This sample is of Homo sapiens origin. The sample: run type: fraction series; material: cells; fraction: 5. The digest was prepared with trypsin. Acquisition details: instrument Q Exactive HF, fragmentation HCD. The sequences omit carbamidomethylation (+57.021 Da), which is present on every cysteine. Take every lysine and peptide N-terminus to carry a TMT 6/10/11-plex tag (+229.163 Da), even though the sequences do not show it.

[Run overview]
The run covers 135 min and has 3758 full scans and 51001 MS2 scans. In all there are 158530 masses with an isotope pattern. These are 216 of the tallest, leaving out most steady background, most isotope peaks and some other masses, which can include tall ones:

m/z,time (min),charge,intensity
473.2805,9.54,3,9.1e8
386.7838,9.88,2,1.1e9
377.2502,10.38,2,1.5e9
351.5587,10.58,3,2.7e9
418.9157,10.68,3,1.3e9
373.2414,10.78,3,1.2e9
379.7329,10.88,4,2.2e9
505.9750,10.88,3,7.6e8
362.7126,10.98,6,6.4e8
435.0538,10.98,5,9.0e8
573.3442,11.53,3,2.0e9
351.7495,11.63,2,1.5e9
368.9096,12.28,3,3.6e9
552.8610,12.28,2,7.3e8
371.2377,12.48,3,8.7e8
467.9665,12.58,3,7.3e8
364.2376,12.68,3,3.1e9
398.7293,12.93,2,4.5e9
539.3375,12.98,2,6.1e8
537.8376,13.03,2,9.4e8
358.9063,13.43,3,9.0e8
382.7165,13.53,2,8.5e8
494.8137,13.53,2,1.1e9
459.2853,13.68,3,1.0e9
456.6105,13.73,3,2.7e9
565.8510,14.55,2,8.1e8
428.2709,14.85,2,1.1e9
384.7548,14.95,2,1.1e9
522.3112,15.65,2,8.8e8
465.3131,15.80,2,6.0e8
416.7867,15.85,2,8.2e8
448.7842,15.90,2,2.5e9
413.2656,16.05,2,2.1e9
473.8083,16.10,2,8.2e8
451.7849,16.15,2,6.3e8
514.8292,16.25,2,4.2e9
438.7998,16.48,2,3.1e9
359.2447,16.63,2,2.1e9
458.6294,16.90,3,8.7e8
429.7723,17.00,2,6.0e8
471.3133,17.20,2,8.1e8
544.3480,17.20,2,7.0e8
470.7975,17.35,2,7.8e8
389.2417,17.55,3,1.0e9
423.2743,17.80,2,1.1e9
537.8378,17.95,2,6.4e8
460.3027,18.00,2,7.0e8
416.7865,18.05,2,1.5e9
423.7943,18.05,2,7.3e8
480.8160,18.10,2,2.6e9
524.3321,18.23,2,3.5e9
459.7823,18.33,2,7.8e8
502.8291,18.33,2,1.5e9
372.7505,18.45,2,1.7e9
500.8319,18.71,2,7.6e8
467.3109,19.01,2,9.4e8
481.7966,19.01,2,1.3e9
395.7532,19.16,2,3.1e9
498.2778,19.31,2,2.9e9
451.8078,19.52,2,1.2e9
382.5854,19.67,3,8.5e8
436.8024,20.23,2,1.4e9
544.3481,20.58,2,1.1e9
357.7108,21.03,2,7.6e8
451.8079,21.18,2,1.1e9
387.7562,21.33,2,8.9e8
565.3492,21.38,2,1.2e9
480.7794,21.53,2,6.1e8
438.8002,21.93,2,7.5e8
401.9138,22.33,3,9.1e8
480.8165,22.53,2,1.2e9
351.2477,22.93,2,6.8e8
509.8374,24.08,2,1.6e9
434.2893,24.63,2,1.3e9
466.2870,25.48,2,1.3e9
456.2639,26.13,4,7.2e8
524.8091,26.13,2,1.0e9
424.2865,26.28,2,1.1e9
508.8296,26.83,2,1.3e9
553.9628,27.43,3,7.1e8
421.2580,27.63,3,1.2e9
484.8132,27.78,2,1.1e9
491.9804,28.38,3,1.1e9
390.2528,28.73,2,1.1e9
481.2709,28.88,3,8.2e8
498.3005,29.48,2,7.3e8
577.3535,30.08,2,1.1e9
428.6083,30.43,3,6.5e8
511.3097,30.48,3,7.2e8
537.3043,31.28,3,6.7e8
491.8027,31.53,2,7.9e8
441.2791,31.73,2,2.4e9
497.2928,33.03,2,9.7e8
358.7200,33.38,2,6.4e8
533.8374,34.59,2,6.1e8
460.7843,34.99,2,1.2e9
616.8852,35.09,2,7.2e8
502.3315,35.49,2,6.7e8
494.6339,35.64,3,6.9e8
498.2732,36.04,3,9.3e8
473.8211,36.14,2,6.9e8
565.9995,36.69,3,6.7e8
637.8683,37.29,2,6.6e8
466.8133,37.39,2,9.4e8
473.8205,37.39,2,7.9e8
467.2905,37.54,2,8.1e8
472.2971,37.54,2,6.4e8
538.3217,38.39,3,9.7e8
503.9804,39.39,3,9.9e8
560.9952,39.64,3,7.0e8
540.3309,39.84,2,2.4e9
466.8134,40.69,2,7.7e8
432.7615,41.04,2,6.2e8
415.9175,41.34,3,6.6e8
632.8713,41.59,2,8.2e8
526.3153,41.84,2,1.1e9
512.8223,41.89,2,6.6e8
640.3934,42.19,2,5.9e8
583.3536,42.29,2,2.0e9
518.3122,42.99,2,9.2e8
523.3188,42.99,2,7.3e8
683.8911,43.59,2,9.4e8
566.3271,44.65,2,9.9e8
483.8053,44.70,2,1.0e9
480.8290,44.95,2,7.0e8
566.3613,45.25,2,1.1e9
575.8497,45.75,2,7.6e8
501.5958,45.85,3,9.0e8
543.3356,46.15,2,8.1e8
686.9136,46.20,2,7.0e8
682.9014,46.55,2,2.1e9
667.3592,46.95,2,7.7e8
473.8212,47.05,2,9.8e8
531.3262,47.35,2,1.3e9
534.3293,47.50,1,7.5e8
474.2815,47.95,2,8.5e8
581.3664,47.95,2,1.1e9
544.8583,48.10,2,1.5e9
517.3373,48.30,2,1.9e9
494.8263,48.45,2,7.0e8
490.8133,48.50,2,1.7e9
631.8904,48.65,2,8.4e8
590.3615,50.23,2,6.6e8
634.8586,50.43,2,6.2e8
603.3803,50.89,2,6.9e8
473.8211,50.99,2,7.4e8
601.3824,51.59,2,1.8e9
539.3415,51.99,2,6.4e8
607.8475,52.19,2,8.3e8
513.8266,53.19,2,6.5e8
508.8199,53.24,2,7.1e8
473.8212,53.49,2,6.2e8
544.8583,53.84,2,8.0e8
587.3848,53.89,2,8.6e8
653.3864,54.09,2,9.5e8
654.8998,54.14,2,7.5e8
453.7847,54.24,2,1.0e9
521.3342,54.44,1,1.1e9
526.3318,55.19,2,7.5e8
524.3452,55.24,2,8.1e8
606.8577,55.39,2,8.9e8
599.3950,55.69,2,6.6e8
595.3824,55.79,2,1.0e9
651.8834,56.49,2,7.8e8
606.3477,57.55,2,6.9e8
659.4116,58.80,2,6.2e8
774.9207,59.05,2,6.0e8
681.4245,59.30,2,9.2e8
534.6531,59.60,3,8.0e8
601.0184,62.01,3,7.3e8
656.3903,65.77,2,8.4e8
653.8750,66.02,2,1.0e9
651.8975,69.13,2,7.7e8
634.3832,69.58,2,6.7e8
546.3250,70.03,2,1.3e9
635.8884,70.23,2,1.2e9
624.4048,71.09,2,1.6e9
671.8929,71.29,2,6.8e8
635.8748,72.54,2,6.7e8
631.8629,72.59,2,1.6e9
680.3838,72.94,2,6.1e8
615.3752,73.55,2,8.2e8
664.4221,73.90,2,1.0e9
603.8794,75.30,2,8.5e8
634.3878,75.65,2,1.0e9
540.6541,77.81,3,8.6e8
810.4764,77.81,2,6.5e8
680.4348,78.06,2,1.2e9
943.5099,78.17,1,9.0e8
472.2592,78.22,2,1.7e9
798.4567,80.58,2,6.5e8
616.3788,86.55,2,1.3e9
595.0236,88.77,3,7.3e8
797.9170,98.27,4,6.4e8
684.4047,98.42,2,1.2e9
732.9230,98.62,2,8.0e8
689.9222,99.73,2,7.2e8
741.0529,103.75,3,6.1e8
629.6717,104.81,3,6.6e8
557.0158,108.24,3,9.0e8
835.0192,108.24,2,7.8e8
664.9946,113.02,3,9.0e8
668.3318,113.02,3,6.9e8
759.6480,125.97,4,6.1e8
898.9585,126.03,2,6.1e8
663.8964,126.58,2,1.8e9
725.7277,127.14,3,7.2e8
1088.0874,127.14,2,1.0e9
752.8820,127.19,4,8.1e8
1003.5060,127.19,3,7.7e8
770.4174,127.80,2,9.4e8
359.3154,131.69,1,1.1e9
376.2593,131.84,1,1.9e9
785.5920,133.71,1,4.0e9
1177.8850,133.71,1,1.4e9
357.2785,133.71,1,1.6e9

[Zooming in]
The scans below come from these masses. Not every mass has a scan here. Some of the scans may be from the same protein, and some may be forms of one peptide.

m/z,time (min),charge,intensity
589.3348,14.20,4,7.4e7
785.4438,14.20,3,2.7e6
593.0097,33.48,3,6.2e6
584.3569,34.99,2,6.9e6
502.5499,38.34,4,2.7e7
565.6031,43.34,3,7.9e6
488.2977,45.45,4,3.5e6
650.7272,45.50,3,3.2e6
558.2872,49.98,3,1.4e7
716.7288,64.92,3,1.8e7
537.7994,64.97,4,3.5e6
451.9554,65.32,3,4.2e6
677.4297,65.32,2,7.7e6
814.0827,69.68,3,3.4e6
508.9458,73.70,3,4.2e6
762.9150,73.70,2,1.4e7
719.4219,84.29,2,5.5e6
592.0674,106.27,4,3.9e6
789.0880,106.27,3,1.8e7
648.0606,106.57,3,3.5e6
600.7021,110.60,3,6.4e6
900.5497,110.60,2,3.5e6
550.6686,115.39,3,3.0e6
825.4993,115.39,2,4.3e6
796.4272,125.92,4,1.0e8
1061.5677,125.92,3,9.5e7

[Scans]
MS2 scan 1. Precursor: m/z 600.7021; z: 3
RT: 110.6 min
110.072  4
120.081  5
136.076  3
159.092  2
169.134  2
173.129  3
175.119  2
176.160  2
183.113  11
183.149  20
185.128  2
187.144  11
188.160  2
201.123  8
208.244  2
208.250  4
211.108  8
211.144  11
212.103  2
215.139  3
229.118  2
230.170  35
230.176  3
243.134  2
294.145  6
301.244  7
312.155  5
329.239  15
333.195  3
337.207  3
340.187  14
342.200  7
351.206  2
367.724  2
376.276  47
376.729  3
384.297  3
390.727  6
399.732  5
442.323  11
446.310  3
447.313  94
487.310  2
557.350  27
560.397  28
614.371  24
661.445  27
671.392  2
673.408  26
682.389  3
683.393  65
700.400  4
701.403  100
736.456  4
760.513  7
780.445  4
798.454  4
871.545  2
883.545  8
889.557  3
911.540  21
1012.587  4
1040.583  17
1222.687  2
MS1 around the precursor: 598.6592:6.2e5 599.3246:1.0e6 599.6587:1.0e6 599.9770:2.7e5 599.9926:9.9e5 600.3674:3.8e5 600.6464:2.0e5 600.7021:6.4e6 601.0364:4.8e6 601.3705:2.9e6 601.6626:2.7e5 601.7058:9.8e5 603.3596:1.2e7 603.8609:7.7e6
Top hit: VLDGSPIEVTLAK
Confidence: 99%
Source protein: APOBEC1 complementation factor (A1CF, Q9NQ94)
Annotation: [(173.129, "internal VT-CO"), (183.113, "internal VT-H2O"), (183.149, "internal PI-CO"), (185.128, "internal LA"), (187.144, "internal TL-CO"), (201.123, "internal VT"), (211.144, "internal PI"), (215.139, "internal TL"), (229.118, "internal LD"), (230.170, "whole tag"), (243.134, "internal IE"), (301.244, "a1+"), (329.239, "b1+"), (340.187, "internal PIE"), (342.200, "internal IEV"), (376.276, "y1+"), (442.323, "b2+"), (447.313, "y2+"), (557.350, "b3+"), (560.397, "y3+"), (614.371, "b4+"), (661.445, "y4+"), (673.408, "a5+"), (683.393, "b5-H2O+"), (701.403, "b5+"), (760.513, "y5+"), (780.445, "b6-H2O+"), (798.454, "b6+"), (871.545, "y6-H2O+"), (883.545, "a7+"), (889.557, "y6+"), (911.540, "b7+"), (1012.587, "a8+"), (1040.583, "b8+"), (1222.687, "b10-H2O+")]

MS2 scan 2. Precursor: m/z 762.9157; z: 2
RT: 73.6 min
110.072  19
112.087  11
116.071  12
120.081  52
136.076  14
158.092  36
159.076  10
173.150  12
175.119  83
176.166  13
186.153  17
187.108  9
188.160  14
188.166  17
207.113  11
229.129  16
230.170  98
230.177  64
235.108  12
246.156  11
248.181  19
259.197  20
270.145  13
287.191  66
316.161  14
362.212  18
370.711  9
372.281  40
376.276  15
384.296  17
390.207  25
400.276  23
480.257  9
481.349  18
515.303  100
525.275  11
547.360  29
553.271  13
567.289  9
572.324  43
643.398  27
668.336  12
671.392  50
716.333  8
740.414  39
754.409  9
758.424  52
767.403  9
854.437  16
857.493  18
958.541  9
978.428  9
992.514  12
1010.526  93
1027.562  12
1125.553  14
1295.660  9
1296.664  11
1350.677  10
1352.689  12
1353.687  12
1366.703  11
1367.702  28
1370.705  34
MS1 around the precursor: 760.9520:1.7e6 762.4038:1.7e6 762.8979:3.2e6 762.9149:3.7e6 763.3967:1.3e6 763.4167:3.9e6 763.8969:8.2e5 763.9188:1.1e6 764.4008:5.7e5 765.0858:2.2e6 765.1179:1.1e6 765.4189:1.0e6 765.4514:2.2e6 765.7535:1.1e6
Top hit: GIDGVSVTSFSAR
Confidence: 99%
Source protein: NIF3-like protein 1 (NIF3L1, Q9GZT8)
Annotation: [(112.087, "immonium R-NH3"), (120.081, "immonium F"), (158.092, "y1-NH3+"), (159.076, "internal SA"), (175.119, "y1+"), (187.108, "internal VS"), (207.113, "internal SF-CO"), (229.129, "y2-NH3+"), (230.170, "whole tag"), (235.108, "internal SF"), (246.156, "y2+"), (259.197, "a1+"), (287.191, "b1+"), (316.161, "y3-NH3+"), (372.281, "a2+"), (400.276, "b2+"), (480.257, "y4+"), (515.303, "b3+"), (567.289, "y5+"), (572.324, "b4+"), (643.398, "a5+"), (668.336, "y6+"), (671.392, "b5+"), (740.414, "b6-H2O+"), (758.424, "b6+"), (767.403, "y7+"), (854.437, "y8+"), (857.493, "b7+"), (958.541, "b8+"), (992.514, "y10-H2O+"), (1010.526, "y10+"), (1027.562, "b9-H2O+"), (1125.553, "y11+")]

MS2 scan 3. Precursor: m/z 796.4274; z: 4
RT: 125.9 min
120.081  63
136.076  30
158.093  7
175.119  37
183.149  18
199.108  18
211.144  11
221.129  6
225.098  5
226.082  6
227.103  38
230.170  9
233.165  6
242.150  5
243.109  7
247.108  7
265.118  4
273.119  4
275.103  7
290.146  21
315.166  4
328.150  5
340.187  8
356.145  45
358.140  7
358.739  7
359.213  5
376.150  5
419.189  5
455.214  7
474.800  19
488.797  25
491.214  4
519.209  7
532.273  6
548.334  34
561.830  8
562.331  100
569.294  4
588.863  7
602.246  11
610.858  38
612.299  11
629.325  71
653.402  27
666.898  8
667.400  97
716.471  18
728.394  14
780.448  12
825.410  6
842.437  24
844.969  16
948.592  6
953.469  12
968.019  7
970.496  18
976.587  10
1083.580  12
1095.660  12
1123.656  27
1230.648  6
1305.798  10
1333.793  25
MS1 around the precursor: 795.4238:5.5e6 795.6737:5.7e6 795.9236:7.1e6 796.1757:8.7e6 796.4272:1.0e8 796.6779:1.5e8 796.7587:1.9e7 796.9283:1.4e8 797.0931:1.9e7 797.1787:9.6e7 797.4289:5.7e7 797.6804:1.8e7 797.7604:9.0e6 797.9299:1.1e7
Top hit: EKPYFPIPEEYTFIQNVPLEDR
Confidence: 99%
Source protein: Heterogeneous nuclear ribonucleoprotein U (HNRNPU, Q00839)
Annotation: [(120.081, "immonium F"), (136.076, "immonium Y"), (158.093, "y1-NH3+"), (175.119, "y1+"), (183.149, "internal PI-CO"), (199.108, "internal PE-CO"), (211.144, "internal PI"), (227.103, "internal PE"), (230.170, "whole tag"), (242.150, "internal IQ"), (243.109, "internal QN"), (247.108, "internal YT-H2O"), (265.118, "internal YT"), (273.119, "y2-NH3+"), (290.146, "y2+"), (315.166, "y5++"), (340.187, "internal IPE"), (356.145, "internal PEE"), (358.739, "b2++"), (359.213, "b1+"), (419.189, "y3+"), (455.214, "internal PLED"), (488.797, "b4++"), (519.209, "internal PEEY"), (532.273, "y4+"), (562.331, "b5++"), (610.858, "b6++"), (612.299, "y5-NH3+"), (629.325, "y5+"), (667.400, "b7++"), (716.471, "b2+"), (728.394, "y6+"), (780.448, "b9++"), (825.410, "y7-NH3+"), (842.437, "y7+"), (844.969, "b10++"), (948.592, "a4+"), (953.469, "y8-NH3+"), (968.019, "b12-H2O++"), (970.496, "y8+"), (976.587, "b4+"), (1083.580, "y9+"), (1095.660, "a5+"), (1123.656, "b5+"), (1230.648, "y10+"), (1305.798, "a7+"), (1333.793, "b7+")]

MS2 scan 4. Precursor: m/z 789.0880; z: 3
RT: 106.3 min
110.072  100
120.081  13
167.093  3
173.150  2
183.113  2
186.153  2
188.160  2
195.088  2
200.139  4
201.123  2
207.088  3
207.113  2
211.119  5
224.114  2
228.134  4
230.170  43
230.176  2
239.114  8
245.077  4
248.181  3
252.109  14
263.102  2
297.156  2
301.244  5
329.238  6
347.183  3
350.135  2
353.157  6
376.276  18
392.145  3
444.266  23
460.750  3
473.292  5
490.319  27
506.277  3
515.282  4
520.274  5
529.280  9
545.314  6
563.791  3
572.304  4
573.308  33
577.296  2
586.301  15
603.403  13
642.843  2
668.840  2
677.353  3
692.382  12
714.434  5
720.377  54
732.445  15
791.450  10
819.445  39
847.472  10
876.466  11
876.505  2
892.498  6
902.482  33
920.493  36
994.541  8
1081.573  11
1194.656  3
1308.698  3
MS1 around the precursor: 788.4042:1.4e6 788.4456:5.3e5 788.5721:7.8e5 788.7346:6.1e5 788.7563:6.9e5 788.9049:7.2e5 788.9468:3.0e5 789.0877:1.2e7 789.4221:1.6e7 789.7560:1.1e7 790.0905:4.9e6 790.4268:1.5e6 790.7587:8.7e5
Top hit: VDEFVTHNLSFDEINK
Confidence: 99%
Source protein: Alcohol dehydrogenase class-3 (ADH5, P11766)
Annotation: [(110.072, "immonium H"), (120.081, "immonium F"), (183.113, "internal VT-H2O"), (200.139, "internal NL-CO"), (201.123, "internal VT"), (211.119, "internal TH-CO"), (224.114, "internal HN-CO"), (228.134, "internal NL"), (230.170, "whole tag"), (239.114, "internal TH"), (245.077, "internal DE"), (252.109, "internal HN"), (263.102, "internal FD"), (301.244, "a1+"), (329.238, "b1+"), (350.135, "internal SFD"), (353.157, "internal THN"), (376.276, "y1+"), (392.145, "internal DEF"), (444.266, "b2+"), (473.292, "y2-NH3+"), (490.319, "y2+"), (520.274, "b7-H2O++"), (529.280, "b7++"), (545.314, "a3+"), (573.308, "b3+"), (577.296, "b8-H2O++"), (586.301, "b8++"), (603.403, "y3+"), (642.843, "b9++"), (677.353, "b10-H2O++"), (692.382, "a4+"), (714.434, "y4-H2O+"), (720.377, "b4+"), (732.445, "y4+"), (791.450, "a5+"), (819.445, "b5+"), (847.472, "y5+"), (892.498, "a6+"), (902.482, "b6-H2O+"), (920.493, "b6+"), (994.541, "y6+"), (1081.573, "y7+"), (1194.656, "y8+"), (1308.698, "y9+")]

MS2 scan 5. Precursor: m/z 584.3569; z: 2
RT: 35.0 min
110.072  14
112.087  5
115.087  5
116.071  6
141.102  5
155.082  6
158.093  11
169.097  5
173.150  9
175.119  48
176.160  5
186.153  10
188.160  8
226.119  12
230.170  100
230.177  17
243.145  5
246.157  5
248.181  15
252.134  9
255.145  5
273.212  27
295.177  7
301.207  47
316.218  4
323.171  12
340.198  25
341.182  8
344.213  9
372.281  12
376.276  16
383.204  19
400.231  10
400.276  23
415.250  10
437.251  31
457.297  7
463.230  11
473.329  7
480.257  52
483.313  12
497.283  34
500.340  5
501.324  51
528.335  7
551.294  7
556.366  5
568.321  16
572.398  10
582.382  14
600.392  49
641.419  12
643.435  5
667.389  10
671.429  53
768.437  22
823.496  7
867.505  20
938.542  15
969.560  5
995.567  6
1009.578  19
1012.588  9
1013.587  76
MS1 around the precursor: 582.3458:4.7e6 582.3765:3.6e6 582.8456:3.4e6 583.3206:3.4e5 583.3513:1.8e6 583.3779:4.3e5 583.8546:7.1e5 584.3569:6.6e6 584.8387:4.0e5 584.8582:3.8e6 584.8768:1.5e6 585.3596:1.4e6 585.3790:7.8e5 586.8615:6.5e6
Top hit: AVTVAPPGAR
Confidence: 99%
Source protein: Heterogeneous nuclear ribonucleoprotein U (HNRNPU, Q00839)
Annotation: [(112.087, "immonium R-NH3"), (141.102, "internal AP-CO"), (155.082, "internal PG"), (158.093, "y1-NH3+"), (169.097, "internal AP"), (175.119, "y1+"), (226.119, "internal PGA"), (230.170, "whole tag"), (246.157, "y2+"), (252.134, "internal PPG"), (273.212, "a1+"), (301.207, "b1+"), (323.171, "internal APPG"), (372.281, "a2+"), (383.204, "y4-NH3+"), (400.231, "y4+"), (400.276, "b2+"), (473.329, "a3+"), (480.257, "y5-NH3+"), (483.313, "b3-H2O+"), (497.283, "y5+"), (501.324, "b3+"), (551.294, "y6-NH3+"), (568.321, "y6+"), (572.398, "a4+"), (582.382, "b4-H2O+"), (600.392, "b4+"), (643.435, "a5+"), (667.389, "y7+"), (671.429, "b5+"), (768.437, "y8+"), (867.505, "y9+")]

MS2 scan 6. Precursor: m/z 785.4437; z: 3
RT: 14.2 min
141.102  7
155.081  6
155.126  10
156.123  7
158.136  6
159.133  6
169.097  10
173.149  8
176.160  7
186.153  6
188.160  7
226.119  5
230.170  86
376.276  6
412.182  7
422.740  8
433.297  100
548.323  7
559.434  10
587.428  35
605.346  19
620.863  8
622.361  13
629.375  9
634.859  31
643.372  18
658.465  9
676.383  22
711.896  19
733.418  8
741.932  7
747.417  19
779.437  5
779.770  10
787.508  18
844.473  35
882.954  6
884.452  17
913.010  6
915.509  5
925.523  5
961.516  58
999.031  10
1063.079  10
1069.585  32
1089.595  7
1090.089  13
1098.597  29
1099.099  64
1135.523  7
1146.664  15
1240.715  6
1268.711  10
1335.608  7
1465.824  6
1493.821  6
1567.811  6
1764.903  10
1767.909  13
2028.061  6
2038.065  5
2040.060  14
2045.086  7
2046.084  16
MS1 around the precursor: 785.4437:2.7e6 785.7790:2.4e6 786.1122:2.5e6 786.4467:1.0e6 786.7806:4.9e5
Top hit: KAEGGGGGGRPGAPAAGDGK
Confidence: 99%
Source protein: Heterogeneous nuclear ribonucleoprotein U (HNRNPU, Q00839)
Annotation: [(141.102, "internal AP-CO"), (155.081, "internal PG"), (169.097, "internal AP"), (226.119, "internal PGA"), (230.170, "whole tag"), (376.276, "y1+"), (412.182, "internal PAAGD"), (422.740, "y7++"), (433.297, "y2+"), (548.323, "y3+"), (559.434, "a1+"), (587.428, "b1+"), (605.346, "y4+"), (634.859, "b10-NH3++"), (643.372, "b10++"), (658.465, "b2+"), (676.383, "y5+"), (711.896, "b12-NH3++"), (747.417, "y6+"), (779.437, "prec-H2O+++"), (779.770, "prec-NH3+++"), (787.508, "b3+"), (844.473, "y7+"), (884.452, "y19++"), (915.509, "y8+"), (961.516, "b18++"), (1069.585, "y10+"), (1268.711, "b10-NH3+"), (1493.821, "b13-NH3+"), (1567.811, "y17+")]

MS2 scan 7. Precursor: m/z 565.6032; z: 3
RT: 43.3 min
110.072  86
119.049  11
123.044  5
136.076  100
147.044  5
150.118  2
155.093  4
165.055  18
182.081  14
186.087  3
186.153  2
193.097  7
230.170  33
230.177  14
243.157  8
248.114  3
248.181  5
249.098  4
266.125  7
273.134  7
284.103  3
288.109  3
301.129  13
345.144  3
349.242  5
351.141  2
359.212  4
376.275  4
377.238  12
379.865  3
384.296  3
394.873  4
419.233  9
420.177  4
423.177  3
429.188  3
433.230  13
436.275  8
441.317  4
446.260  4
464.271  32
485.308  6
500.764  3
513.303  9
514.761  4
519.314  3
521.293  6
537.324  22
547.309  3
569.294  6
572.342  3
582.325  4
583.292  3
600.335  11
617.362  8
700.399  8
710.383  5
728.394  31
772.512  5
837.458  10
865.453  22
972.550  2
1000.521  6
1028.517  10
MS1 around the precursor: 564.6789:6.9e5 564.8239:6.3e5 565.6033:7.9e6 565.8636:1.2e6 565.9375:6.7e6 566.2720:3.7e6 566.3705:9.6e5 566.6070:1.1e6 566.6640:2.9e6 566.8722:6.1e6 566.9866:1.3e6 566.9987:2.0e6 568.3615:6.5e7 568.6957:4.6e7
Top hit: PWSQHYHQGYY
Confidence: 99%
Source protein: Heterogeneous nuclear ribonucleoprotein U (HNRNPU, Q00839)
Annotation: [(110.072, "immonium H"), (136.076, "immonium Y"), (182.081, "y1+"), (186.087, "internal QG"), (230.170, "whole tag"), (266.125, "internal QH"), (273.134, "internal HY-CO"), (301.129, "internal HY"), (345.144, "y2+"), (429.188, "internal QHY"), (433.230, "b5++"), (485.308, "a2+"), (513.303, "b2+"), (514.761, "b6++"), (572.342, "a3+"), (582.325, "b3-H2O+"), (583.292, "b7++"), (600.335, "b3+"), (700.399, "a4+"), (710.383, "b4-H2O+"), (728.394, "b4+"), (837.458, "a5+"), (865.453, "b5+"), (1000.521, "a6+"), (1028.517, "b6+")]

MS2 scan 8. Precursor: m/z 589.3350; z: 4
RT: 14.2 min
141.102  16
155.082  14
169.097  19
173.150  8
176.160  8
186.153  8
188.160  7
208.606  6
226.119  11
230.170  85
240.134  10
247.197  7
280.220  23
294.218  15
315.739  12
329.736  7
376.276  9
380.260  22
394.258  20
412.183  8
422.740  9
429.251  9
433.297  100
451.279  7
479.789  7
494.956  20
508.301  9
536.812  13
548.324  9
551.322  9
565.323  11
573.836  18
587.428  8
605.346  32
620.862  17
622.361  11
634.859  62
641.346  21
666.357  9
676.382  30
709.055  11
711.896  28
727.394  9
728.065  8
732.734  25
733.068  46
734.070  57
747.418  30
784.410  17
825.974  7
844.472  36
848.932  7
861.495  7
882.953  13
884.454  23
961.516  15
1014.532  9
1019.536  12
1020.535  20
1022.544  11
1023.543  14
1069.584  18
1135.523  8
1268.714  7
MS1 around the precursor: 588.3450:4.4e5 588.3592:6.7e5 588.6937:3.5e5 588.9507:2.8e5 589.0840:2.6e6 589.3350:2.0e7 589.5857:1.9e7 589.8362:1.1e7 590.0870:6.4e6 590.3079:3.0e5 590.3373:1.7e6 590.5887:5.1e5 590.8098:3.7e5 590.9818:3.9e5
The same neutral mass as scan 6, in a different charge state and at about the same time. Recurring here: scan 6's y3+, y4+, y5+, y6+, y7+, y7++, y10+ and y19++.
Top hit: KAEGGGGGGRPGAPAAGDGK
Confidence: 99%
Source protein: Heterogeneous nuclear ribonucleoprotein U (HNRNPU, Q00839)
Annotation: [(141.102, "internal AP-CO"), (155.082, "internal PG"), (169.097, "internal AP"), (226.119, "internal PGA"), (230.170, "whole tag"), (240.134, "internal APA"), (294.218, "b1++"), (329.736, "b2++"), (376.276, "y1+"), (394.258, "b3++"), (412.183, "internal PAAGD"), (422.740, "y7++"), (429.251, "b10+++"), (433.297, "y2+"), (451.279, "b5++"), (479.789, "b6++"), (508.301, "b7++"), (536.812, "b8++"), (548.324, "y3+"), (565.323, "b9++"), (587.428, "b1+"), (605.346, "y4+"), (634.859, "b10-NH3++"), (641.346, "b18+++"), (676.382, "y5+"), (711.896, "b12-NH3++"), (727.394, "y15++"), (747.418, "y6+"), (784.410, "y17++"), (844.472, "y7+"), (848.932, "y18++"), (884.454, "y19++"), (961.516, "b18++"), (1069.584, "y10+"), (1268.714, "b10-NH3+")]

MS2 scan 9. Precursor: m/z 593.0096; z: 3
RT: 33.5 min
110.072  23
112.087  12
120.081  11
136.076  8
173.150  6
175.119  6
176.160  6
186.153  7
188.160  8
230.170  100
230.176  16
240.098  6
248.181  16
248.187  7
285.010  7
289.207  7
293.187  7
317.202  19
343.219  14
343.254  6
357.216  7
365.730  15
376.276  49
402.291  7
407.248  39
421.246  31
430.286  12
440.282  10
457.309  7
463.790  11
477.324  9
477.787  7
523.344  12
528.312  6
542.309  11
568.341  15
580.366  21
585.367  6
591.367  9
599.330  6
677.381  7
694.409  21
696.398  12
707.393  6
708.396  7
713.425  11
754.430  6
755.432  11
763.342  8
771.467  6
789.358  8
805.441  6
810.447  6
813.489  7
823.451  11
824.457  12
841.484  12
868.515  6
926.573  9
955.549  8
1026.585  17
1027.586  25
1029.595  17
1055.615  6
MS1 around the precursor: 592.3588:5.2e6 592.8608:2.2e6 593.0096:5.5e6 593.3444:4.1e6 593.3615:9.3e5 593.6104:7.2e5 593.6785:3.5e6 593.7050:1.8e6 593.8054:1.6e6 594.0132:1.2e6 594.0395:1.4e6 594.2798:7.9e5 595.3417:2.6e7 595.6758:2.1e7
Top hit: RAQQQLENGFK
Confidence: 99%
Source protein: Cdc42-interacting protein 4 (TRIP10, Q15642)
Annotation: [(112.087, "immonium R-NH3"), (120.081, "immonium F"), (230.170, "whole tag"), (293.187, "b3++"), (357.216, "b4++"), (376.276, "y1+"), (421.246, "b5++"), (440.282, "b2-NH3+"), (457.309, "b2+"), (477.787, "b6++"), (523.344, "y2+"), (542.309, "b7++"), (568.341, "b3-NH3+"), (580.366, "y3+"), (585.367, "b3+"), (599.330, "b8++"), (677.381, "y4-NH3+"), (694.409, "y4+"), (696.398, "b4-NH3+"), (713.425, "b4+"), (805.441, "y5-H2O+"), (813.489, "a5+"), (823.451, "y5+"), (824.457, "b5-NH3+"), (841.484, "b5+")]

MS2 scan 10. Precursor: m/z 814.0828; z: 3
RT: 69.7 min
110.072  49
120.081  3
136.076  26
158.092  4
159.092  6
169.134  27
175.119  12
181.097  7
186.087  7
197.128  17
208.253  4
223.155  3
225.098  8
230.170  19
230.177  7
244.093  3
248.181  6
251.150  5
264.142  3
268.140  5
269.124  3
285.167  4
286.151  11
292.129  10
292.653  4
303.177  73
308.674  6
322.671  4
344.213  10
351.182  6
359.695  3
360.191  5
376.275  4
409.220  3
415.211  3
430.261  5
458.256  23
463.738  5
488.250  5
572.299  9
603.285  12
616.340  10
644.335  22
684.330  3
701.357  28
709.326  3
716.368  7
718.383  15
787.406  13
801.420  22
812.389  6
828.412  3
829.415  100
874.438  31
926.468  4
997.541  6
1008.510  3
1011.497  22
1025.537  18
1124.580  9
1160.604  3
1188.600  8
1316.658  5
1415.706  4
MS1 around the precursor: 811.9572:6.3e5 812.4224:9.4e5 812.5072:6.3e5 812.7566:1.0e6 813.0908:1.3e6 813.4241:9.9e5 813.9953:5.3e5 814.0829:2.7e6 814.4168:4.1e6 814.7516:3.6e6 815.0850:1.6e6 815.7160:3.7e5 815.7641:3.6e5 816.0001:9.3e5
Top hit: NNWGQPVYQLHSAIGQDQR
Confidence: 99%
Source protein: APOBEC1 complementation factor (A1CF, Q9NQ94)
Annotation: [(110.072, "immonium H"), (136.076, "immonium Y"), (158.092, "y1-NH3+"), (159.092, "immonium W"), (169.134, "internal PV-CO"), (175.119, "y1+"), (186.087, "internal GQ"), (197.128, "internal PV"), (223.155, "internal LH-CO"), (225.098, "internal HS"), (230.170, "whole tag"), (244.093, "internal QD"), (251.150, "internal LH"), (285.167, "y2-H2O+"), (286.151, "y2-NH3+"), (292.129, "internal YQ"), (303.177, "y2+"), (344.213, "b1+"), (360.191, "internal PVY"), (409.220, "internal LHSA"), (430.261, "a2+"), (458.256, "b2+"), (488.250, "internal QPVY"), (603.285, "y5+"), (616.340, "a3+"), (644.335, "b3+"), (684.330, "b4-NH3+"), (701.357, "b4+"), (716.368, "y6+"), (787.406, "y7+"), (801.420, "a5+"), (812.389, "b5-NH3+"), (829.415, "b5+"), (874.438, "y8+"), (926.468, "b6+"), (997.541, "a7+"), (1008.510, "b7-NH3+"), (1011.497, "y9+"), (1025.537, "b7+"), (1124.580, "y10+"), (1160.604, "a8+"), (1188.600, "b8+"), (1316.658, "b9+"), (1415.706, "y12+")]

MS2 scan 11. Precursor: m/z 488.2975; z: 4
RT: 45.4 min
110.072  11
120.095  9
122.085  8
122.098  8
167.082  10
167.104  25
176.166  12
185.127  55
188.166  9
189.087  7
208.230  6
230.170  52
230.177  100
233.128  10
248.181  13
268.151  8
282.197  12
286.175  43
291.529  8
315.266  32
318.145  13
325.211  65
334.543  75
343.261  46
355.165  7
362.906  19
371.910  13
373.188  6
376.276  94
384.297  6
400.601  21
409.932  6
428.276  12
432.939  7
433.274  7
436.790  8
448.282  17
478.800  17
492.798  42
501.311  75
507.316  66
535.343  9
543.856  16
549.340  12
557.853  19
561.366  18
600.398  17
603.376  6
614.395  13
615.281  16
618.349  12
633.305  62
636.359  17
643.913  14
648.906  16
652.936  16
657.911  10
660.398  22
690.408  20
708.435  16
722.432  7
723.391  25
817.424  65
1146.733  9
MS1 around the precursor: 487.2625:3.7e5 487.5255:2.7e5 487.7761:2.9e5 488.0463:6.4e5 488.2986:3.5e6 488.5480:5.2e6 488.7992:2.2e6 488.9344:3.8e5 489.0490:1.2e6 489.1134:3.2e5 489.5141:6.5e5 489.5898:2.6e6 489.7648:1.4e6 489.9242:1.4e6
Top hit: KREEILSEMK
Confidence: 99%
Source protein: APOBEC1 complementation factor (A1CF, Q9NQ94)
Annotation: [(230.170, "whole tag"), (291.529, "b3+++"), (334.543, "b4+++"), (376.276, "y1+"), (409.932, "b6+++"), (428.276, "b3-NH3++"), (436.790, "b3++"), (492.798, "b4-NH3++"), (501.311, "b4++"), (507.316, "y2+"), (549.340, "b5-NH3++"), (557.853, "b5++"), (614.395, "b6++"), (618.349, "y3-H2O+"), (636.359, "y3+"), (648.906, "b7-H2O++"), (657.911, "b7++"), (722.432, "b8++"), (723.391, "y4+")]

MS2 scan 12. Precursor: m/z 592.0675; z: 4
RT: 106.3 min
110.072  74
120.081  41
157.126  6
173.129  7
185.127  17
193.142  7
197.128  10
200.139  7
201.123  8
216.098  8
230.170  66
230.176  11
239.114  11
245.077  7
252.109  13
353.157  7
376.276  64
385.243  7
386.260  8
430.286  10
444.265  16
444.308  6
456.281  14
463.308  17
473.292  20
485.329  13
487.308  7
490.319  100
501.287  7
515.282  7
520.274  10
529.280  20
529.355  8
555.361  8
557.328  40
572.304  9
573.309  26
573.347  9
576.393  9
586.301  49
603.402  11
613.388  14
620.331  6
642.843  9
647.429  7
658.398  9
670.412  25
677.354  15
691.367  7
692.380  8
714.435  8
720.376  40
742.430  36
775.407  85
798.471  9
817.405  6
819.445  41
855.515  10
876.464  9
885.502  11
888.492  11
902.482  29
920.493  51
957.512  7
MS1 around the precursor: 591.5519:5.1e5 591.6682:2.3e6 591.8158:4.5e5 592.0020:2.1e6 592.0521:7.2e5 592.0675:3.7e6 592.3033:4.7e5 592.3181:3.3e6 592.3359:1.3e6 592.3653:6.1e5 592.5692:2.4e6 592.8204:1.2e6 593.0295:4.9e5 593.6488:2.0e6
The same neutral mass as scan 4, at another charge and at about the same time. Shared peaks include that scan's b5+, b6+, b7++, b8++, b9++, y1+, y2+ and y3+.
Top hit: VDEFVTHNLSFDEINK
Confidence: 99%
Source protein: Alcohol dehydrogenase class-3 (ADH5, P11766)
Annotation: [(110.072, "immonium H"), (120.081, "immonium F"), (173.129, "internal VT-CO"), (201.123, "internal VT"), (230.170, "whole tag"), (239.114, "internal TH"), (245.077, "internal DE"), (252.109, "internal HN"), (353.157, "internal THN"), (376.276, "y1+"), (444.265, "b2+"), (473.292, "y2-NH3+"), (490.319, "y2+"), (520.274, "b7-H2O++"), (529.280, "b7++"), (573.309, "b3+"), (586.301, "b8++"), (603.402, "y3+"), (642.843, "b9++"), (677.354, "b10-H2O++"), (692.380, "a4+"), (714.435, "y4-H2O+"), (720.376, "b4+"), (817.405, "b12++"), (819.445, "b5+"), (902.482, "b6-H2O+"), (920.493, "b6+")]

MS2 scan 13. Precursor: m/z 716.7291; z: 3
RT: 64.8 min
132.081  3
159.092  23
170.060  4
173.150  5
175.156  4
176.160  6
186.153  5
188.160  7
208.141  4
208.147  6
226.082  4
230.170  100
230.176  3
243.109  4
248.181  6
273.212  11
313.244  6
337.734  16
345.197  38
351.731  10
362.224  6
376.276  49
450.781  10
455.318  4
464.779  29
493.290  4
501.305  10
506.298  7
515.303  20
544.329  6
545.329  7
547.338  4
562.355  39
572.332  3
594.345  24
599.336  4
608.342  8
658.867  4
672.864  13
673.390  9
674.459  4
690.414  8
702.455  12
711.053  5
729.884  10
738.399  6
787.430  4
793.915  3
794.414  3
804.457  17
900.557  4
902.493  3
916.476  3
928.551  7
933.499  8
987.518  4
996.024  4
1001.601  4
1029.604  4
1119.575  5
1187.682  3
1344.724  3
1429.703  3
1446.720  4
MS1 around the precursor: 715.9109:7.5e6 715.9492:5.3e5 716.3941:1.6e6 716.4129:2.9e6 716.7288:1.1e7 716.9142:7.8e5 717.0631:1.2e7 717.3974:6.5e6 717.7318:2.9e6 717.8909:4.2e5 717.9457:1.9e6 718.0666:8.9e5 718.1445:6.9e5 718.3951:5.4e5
Top hit: DKPETWENQWK
Confidence: 99%
Source protein: Methylsterol monooxygenase 1 (MSMO1, Q15800)
Annotation: [(159.092, "immonium W"), (230.170, "whole tag"), (243.109, "internal NQ"), (345.197, "b1+"), (351.731, "b2++"), (376.276, "y1+"), (455.318, "internal KP"), (464.779, "b4++"), (506.298, "b5-H2O++"), (515.303, "b5++"), (545.329, "y2-NH3+"), (562.355, "y2+"), (599.336, "b6-H2O++"), (608.342, "b6++"), (672.864, "b7++"), (673.390, "y3-NH3+"), (674.459, "a2+"), (690.414, "y3+"), (702.455, "b2+"), (711.053, "prec-NH3+++"), (729.884, "b8++"), (787.430, "y4-NH3+"), (793.915, "b9++"), (794.414, "b9++ 13C"), (804.457, "y4+"), (900.557, "a4+"), (902.493, "y10++"), (916.476, "y5-NH3+"), (928.551, "b4+"), (933.499, "y5+"), (1001.601, "a5+"), (1029.604, "b5+"), (1119.575, "y6+"), (1344.724, "b7+"), (1429.703, "y9-NH3+"), (1446.720, "y9+")]

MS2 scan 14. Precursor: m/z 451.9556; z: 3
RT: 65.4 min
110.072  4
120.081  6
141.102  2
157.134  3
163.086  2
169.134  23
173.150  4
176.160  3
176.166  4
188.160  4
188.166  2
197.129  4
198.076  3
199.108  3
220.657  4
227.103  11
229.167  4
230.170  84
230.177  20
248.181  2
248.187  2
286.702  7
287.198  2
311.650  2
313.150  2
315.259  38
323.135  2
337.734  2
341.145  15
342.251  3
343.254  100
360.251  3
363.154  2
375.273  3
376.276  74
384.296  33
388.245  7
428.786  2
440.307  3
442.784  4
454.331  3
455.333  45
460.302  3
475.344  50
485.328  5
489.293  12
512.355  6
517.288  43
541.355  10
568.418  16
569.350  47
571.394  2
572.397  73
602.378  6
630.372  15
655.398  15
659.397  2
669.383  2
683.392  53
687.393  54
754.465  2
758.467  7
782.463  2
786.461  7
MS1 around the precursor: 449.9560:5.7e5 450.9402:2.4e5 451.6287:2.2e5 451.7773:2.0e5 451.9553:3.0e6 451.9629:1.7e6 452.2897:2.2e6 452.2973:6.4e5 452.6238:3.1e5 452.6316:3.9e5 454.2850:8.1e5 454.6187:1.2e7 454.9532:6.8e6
Top hit: IPENVPVK
Confidence: 99%
Source protein: Charged multivesicular body protein 6 (CHMP6, Q96FZ7)
Annotation: [(169.134, "internal VP-CO"), (197.129, "internal VP"), (199.108, "internal PE-CO"), (227.103, "internal PE"), (230.170, "whole tag"), (286.702, "y3++"), (315.259, "a1+"), (323.135, "internal PEN-H2O"), (341.145, "internal PEN"), (343.254, "b1+"), (376.276, "y1+"), (440.307, "b2+"), (475.344, "y2+"), (541.355, "a3+"), (569.350, "b3+"), (572.397, "y3+"), (655.398, "a4+"), (683.392, "b4+"), (754.465, "a5+"), (782.463, "b5+")]

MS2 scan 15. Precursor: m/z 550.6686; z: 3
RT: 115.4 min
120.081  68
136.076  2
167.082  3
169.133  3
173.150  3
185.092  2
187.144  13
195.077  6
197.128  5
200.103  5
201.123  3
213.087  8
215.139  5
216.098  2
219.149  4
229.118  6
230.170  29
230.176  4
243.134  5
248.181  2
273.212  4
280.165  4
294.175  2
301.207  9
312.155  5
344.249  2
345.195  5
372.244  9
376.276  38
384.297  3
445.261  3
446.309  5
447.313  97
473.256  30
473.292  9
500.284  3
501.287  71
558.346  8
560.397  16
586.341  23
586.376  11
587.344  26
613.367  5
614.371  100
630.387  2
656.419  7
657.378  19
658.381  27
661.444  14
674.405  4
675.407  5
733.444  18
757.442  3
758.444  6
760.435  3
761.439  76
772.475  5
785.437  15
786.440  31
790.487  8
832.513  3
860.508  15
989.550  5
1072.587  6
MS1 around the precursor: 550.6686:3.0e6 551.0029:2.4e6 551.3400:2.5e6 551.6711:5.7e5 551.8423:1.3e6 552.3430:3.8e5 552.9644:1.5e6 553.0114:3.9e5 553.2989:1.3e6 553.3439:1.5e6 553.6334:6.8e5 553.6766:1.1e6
Top hit: AAELFVETIAK
Confidence: 99%
Source protein: DNA polymerase epsilon subunit 4 (POLE4, Q9NR33)
Annotation: [(120.081, "immonium F"), (187.144, "internal TI-CO"), (197.128, "internal TI-H2O"), (201.123, "internal VE-CO"), (215.139, "internal TI"), (229.118, "internal VE"), (230.170, "whole tag"), (243.134, "internal EL"), (273.212, "a1+"), (301.207, "b1+"), (344.249, "a2+"), (372.244, "b2+"), (376.276, "y1+"), (447.313, "y2+"), (473.292, "a3+"), (501.287, "b3+"), (560.397, "y3+"), (586.376, "a4+"), (614.371, "b4+"), (661.444, "y4+"), (733.444, "a5+"), (761.439, "b5+"), (772.475, "y5-H2O+"), (790.487, "y5+"), (832.513, "a6+"), (860.508, "b6+"), (989.550, "b7+"), (1072.587, "b8-H2O+")]

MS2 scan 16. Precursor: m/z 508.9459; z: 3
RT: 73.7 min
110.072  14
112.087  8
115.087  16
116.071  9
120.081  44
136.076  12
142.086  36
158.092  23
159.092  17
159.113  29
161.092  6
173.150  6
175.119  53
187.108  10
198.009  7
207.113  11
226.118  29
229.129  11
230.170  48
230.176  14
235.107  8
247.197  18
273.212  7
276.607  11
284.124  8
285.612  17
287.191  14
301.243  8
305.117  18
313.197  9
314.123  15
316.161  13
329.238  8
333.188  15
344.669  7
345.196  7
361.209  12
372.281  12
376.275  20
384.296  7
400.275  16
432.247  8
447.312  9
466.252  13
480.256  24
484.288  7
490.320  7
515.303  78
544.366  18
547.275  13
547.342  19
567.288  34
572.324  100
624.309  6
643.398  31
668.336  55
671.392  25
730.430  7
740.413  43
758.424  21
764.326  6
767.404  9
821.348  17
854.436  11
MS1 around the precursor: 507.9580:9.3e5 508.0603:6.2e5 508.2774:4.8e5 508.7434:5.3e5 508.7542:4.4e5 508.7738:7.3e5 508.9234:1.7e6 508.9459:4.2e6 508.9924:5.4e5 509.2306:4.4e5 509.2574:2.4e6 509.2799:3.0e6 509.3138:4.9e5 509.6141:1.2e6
Same neutral mass as scan 2, in a different charge state and at about the same time. The peaks in common include scan 2's b5+, b6+, y1+, y4+, y5+, y6+, y7+ and y8+.
Top hit: GIDGVSVTSFSAR
Confidence: 99%
Source protein: NIF3-like protein 1 (NIF3L1, Q9GZT8)
Annotation: [(112.087, "immonium R-NH3"), (120.081, "immonium F"), (158.092, "y1-NH3+"), (159.113, "internal VS-CO"), (175.119, "y1+"), (187.108, "internal VS"), (207.113, "internal SF-CO"), (229.129, "y2-NH3+"), (230.170, "whole tag"), (235.107, "internal SF"), (287.191, "b1+"), (316.161, "y3-NH3+"), (333.188, "y3+"), (372.281, "a2+"), (400.275, "b2+"), (480.256, "y4+"), (515.303, "b3+"), (567.288, "y5+"), (572.324, "b4+"), (643.398, "a5+"), (668.336, "y6+"), (671.392, "b5+"), (730.430, "a6+"), (740.413, "b6-H2O+"), (758.424, "b6+"), (767.404, "y7+"), (854.436, "y8+")]

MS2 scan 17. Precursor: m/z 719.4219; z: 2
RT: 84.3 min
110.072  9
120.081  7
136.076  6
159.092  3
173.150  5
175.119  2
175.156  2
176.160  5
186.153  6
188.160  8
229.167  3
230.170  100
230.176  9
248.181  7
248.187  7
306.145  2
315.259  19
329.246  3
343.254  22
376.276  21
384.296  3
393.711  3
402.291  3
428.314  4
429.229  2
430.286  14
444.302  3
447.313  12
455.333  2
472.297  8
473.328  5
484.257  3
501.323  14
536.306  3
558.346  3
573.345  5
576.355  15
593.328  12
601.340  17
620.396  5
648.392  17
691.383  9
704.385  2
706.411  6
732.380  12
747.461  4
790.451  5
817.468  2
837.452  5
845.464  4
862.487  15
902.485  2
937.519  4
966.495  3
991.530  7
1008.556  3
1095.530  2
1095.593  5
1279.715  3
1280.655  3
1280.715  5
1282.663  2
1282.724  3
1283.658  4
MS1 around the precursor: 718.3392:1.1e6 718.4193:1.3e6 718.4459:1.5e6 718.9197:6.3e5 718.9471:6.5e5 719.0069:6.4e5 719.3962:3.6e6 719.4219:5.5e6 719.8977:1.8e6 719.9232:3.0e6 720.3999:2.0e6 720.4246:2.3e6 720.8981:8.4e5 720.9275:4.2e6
Top hit: LSAFVDEAK
Confidence: 99%
Source protein: APOBEC1 complementation factor (A1CF, Q9NQ94)
Annotation: [(120.081, "immonium F"), (230.170, "whole tag"), (306.145, "internal SAF"), (315.259, "a1+"), (343.254, "b1+"), (376.276, "y1+"), (402.291, "a2+"), (430.286, "b2+"), (447.313, "y2+"), (473.328, "a3+"), (501.323, "b3+"), (558.346, "y3-H2O+"), (576.355, "y3+"), (620.396, "a4+"), (648.392, "b4+"), (691.383, "y4+"), (747.461, "b5+"), (790.451, "y5+"), (862.487, "b6+"), (937.519, "y6+"), (991.530, "b7+"), (1008.556, "y7+"), (1095.593, "y8+")]
Further peaks fit a co-eluting peptide: LEEMLGCK/2 at m/z 719.40, with b2+ 472.297, y2+ 536.306, y3+ 593.328, b3+ 601.340, y4+ 706.411, b4+ 732.380, y5+ 837.452, b5+ 845.464, b6+ 902.485, y6+ 966.495

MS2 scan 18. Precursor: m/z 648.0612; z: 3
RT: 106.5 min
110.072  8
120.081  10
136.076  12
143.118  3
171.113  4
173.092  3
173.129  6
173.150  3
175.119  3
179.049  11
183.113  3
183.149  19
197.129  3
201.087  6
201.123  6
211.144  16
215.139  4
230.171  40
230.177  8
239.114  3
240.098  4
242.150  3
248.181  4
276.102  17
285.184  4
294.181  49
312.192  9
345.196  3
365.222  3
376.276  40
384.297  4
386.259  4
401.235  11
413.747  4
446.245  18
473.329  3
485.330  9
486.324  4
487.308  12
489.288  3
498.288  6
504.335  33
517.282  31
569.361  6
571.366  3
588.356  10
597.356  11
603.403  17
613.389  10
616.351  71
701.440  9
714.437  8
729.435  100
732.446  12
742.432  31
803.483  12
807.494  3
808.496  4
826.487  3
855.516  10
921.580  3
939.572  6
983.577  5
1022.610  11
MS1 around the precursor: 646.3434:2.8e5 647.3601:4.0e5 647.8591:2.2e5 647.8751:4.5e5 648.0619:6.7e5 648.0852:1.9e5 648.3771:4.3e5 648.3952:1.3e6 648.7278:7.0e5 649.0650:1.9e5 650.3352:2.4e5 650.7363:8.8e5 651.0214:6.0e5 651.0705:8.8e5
Top hit: TDAVLPLTVAEVQK
Confidence: 99%
Source protein: Mesothelin (MSLN, Q13421)
Annotation: [(143.118, "internal AV-CO"), (171.113, "internal AV"), (173.092, "internal AE-CO"), (173.129, "internal TV-CO"), (183.113, "internal TV-H2O"), (183.149, "internal LP-CO"), (197.129, "internal LT-H2O"), (201.087, "internal AE"), (201.123, "internal TV"), (211.144, "internal LP"), (215.139, "internal LT"), (230.171, "whole tag"), (294.181, "internal PLT-H2O"), (312.192, "internal PLT"), (376.276, "y1+"), (446.245, "b2+"), (486.324, "y2-H2O+"), (487.308, "y2-NH3+"), (489.288, "a3+"), (504.335, "y2+"), (517.282, "b3+"), (588.356, "a4+"), (603.403, "y3+"), (616.351, "b4+"), (701.440, "a5+"), (714.437, "y4-H2O+"), (729.435, "b5+"), (732.446, "y4+"), (803.483, "y5+"), (826.487, "b6+"), (939.572, "b7+"), (1022.610, "b8-H2O+")]

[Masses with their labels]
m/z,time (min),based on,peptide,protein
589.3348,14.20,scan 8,KAEGGGGGGRPGAPAAGDGK,HNRNPU
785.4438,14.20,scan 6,KAEGGGGGGRPGAPAAGDGK,HNRNPU
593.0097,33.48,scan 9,RAQQQLENGFK,TRIP10
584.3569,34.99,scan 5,AVTVAPPGAR,HNRNPU
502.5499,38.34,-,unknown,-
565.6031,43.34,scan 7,PWSQHYHQGYY,HNRNPU
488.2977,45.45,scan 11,KREEILSEMK,A1CF
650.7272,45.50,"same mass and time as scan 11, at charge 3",KREEILSEMK,A1CF
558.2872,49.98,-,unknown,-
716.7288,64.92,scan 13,DKPETWENQWK,MSMO1
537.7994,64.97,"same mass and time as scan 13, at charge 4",DKPETWENQWK,MSMO1
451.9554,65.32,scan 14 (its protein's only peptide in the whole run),IPENVPVK,CHMP6 (rests on one peptide)
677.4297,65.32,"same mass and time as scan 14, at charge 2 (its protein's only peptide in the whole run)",IPENVPVK,CHMP6 (rests on one peptide)
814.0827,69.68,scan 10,NNWGQPVYQLHSAIGQDQR,A1CF
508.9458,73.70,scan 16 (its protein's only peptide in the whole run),GIDGVSVTSFSAR,NIF3L1 (rests on one peptide)
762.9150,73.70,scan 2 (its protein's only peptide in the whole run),GIDGVSVTSFSAR,NIF3L1 (rests on one peptide)
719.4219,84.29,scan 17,LSAFVDEAK,A1CF
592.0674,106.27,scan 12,VDEFVTHNLSFDEINK,ADH5
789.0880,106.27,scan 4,VDEFVTHNLSFDEINK,ADH5
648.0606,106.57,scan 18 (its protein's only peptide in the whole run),TDAVLPLTVAEVQK,MSLN (rests on one peptide)
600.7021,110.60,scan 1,VLDGSPIEVTLAK,A1CF
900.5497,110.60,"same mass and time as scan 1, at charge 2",VLDGSPIEVTLAK,A1CF
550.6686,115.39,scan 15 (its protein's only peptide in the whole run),AAELFVETIAK,POLE4 (rests on one peptide)
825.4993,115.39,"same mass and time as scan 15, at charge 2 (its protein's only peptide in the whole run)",AAELFVETIAK,POLE4 (rests on one peptide)
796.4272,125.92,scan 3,EKPYFPIPEEYTFIQNVPLEDR,HNRNPU
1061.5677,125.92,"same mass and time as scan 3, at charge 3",EKPYFPIPEEYTFIQNVPLEDR,HNRNPU

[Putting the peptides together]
- Scans 1, 10, 11 and 17: 4 peptides of APOBEC1 complementation factor (A1CF, Q9NQ94). These scans cover residues 148-157, 290-302, 458-476 and 503-511 of its 594 residues.
- Scans 3, 5, 6, 7 and 8: 4 peptides of Heterogeneous nuclear ribonucleoprotein U (HNRNPU, Q00839). These scans cover residues 195-204, 215-234, 463-484 and 815-825 of its 825 residues.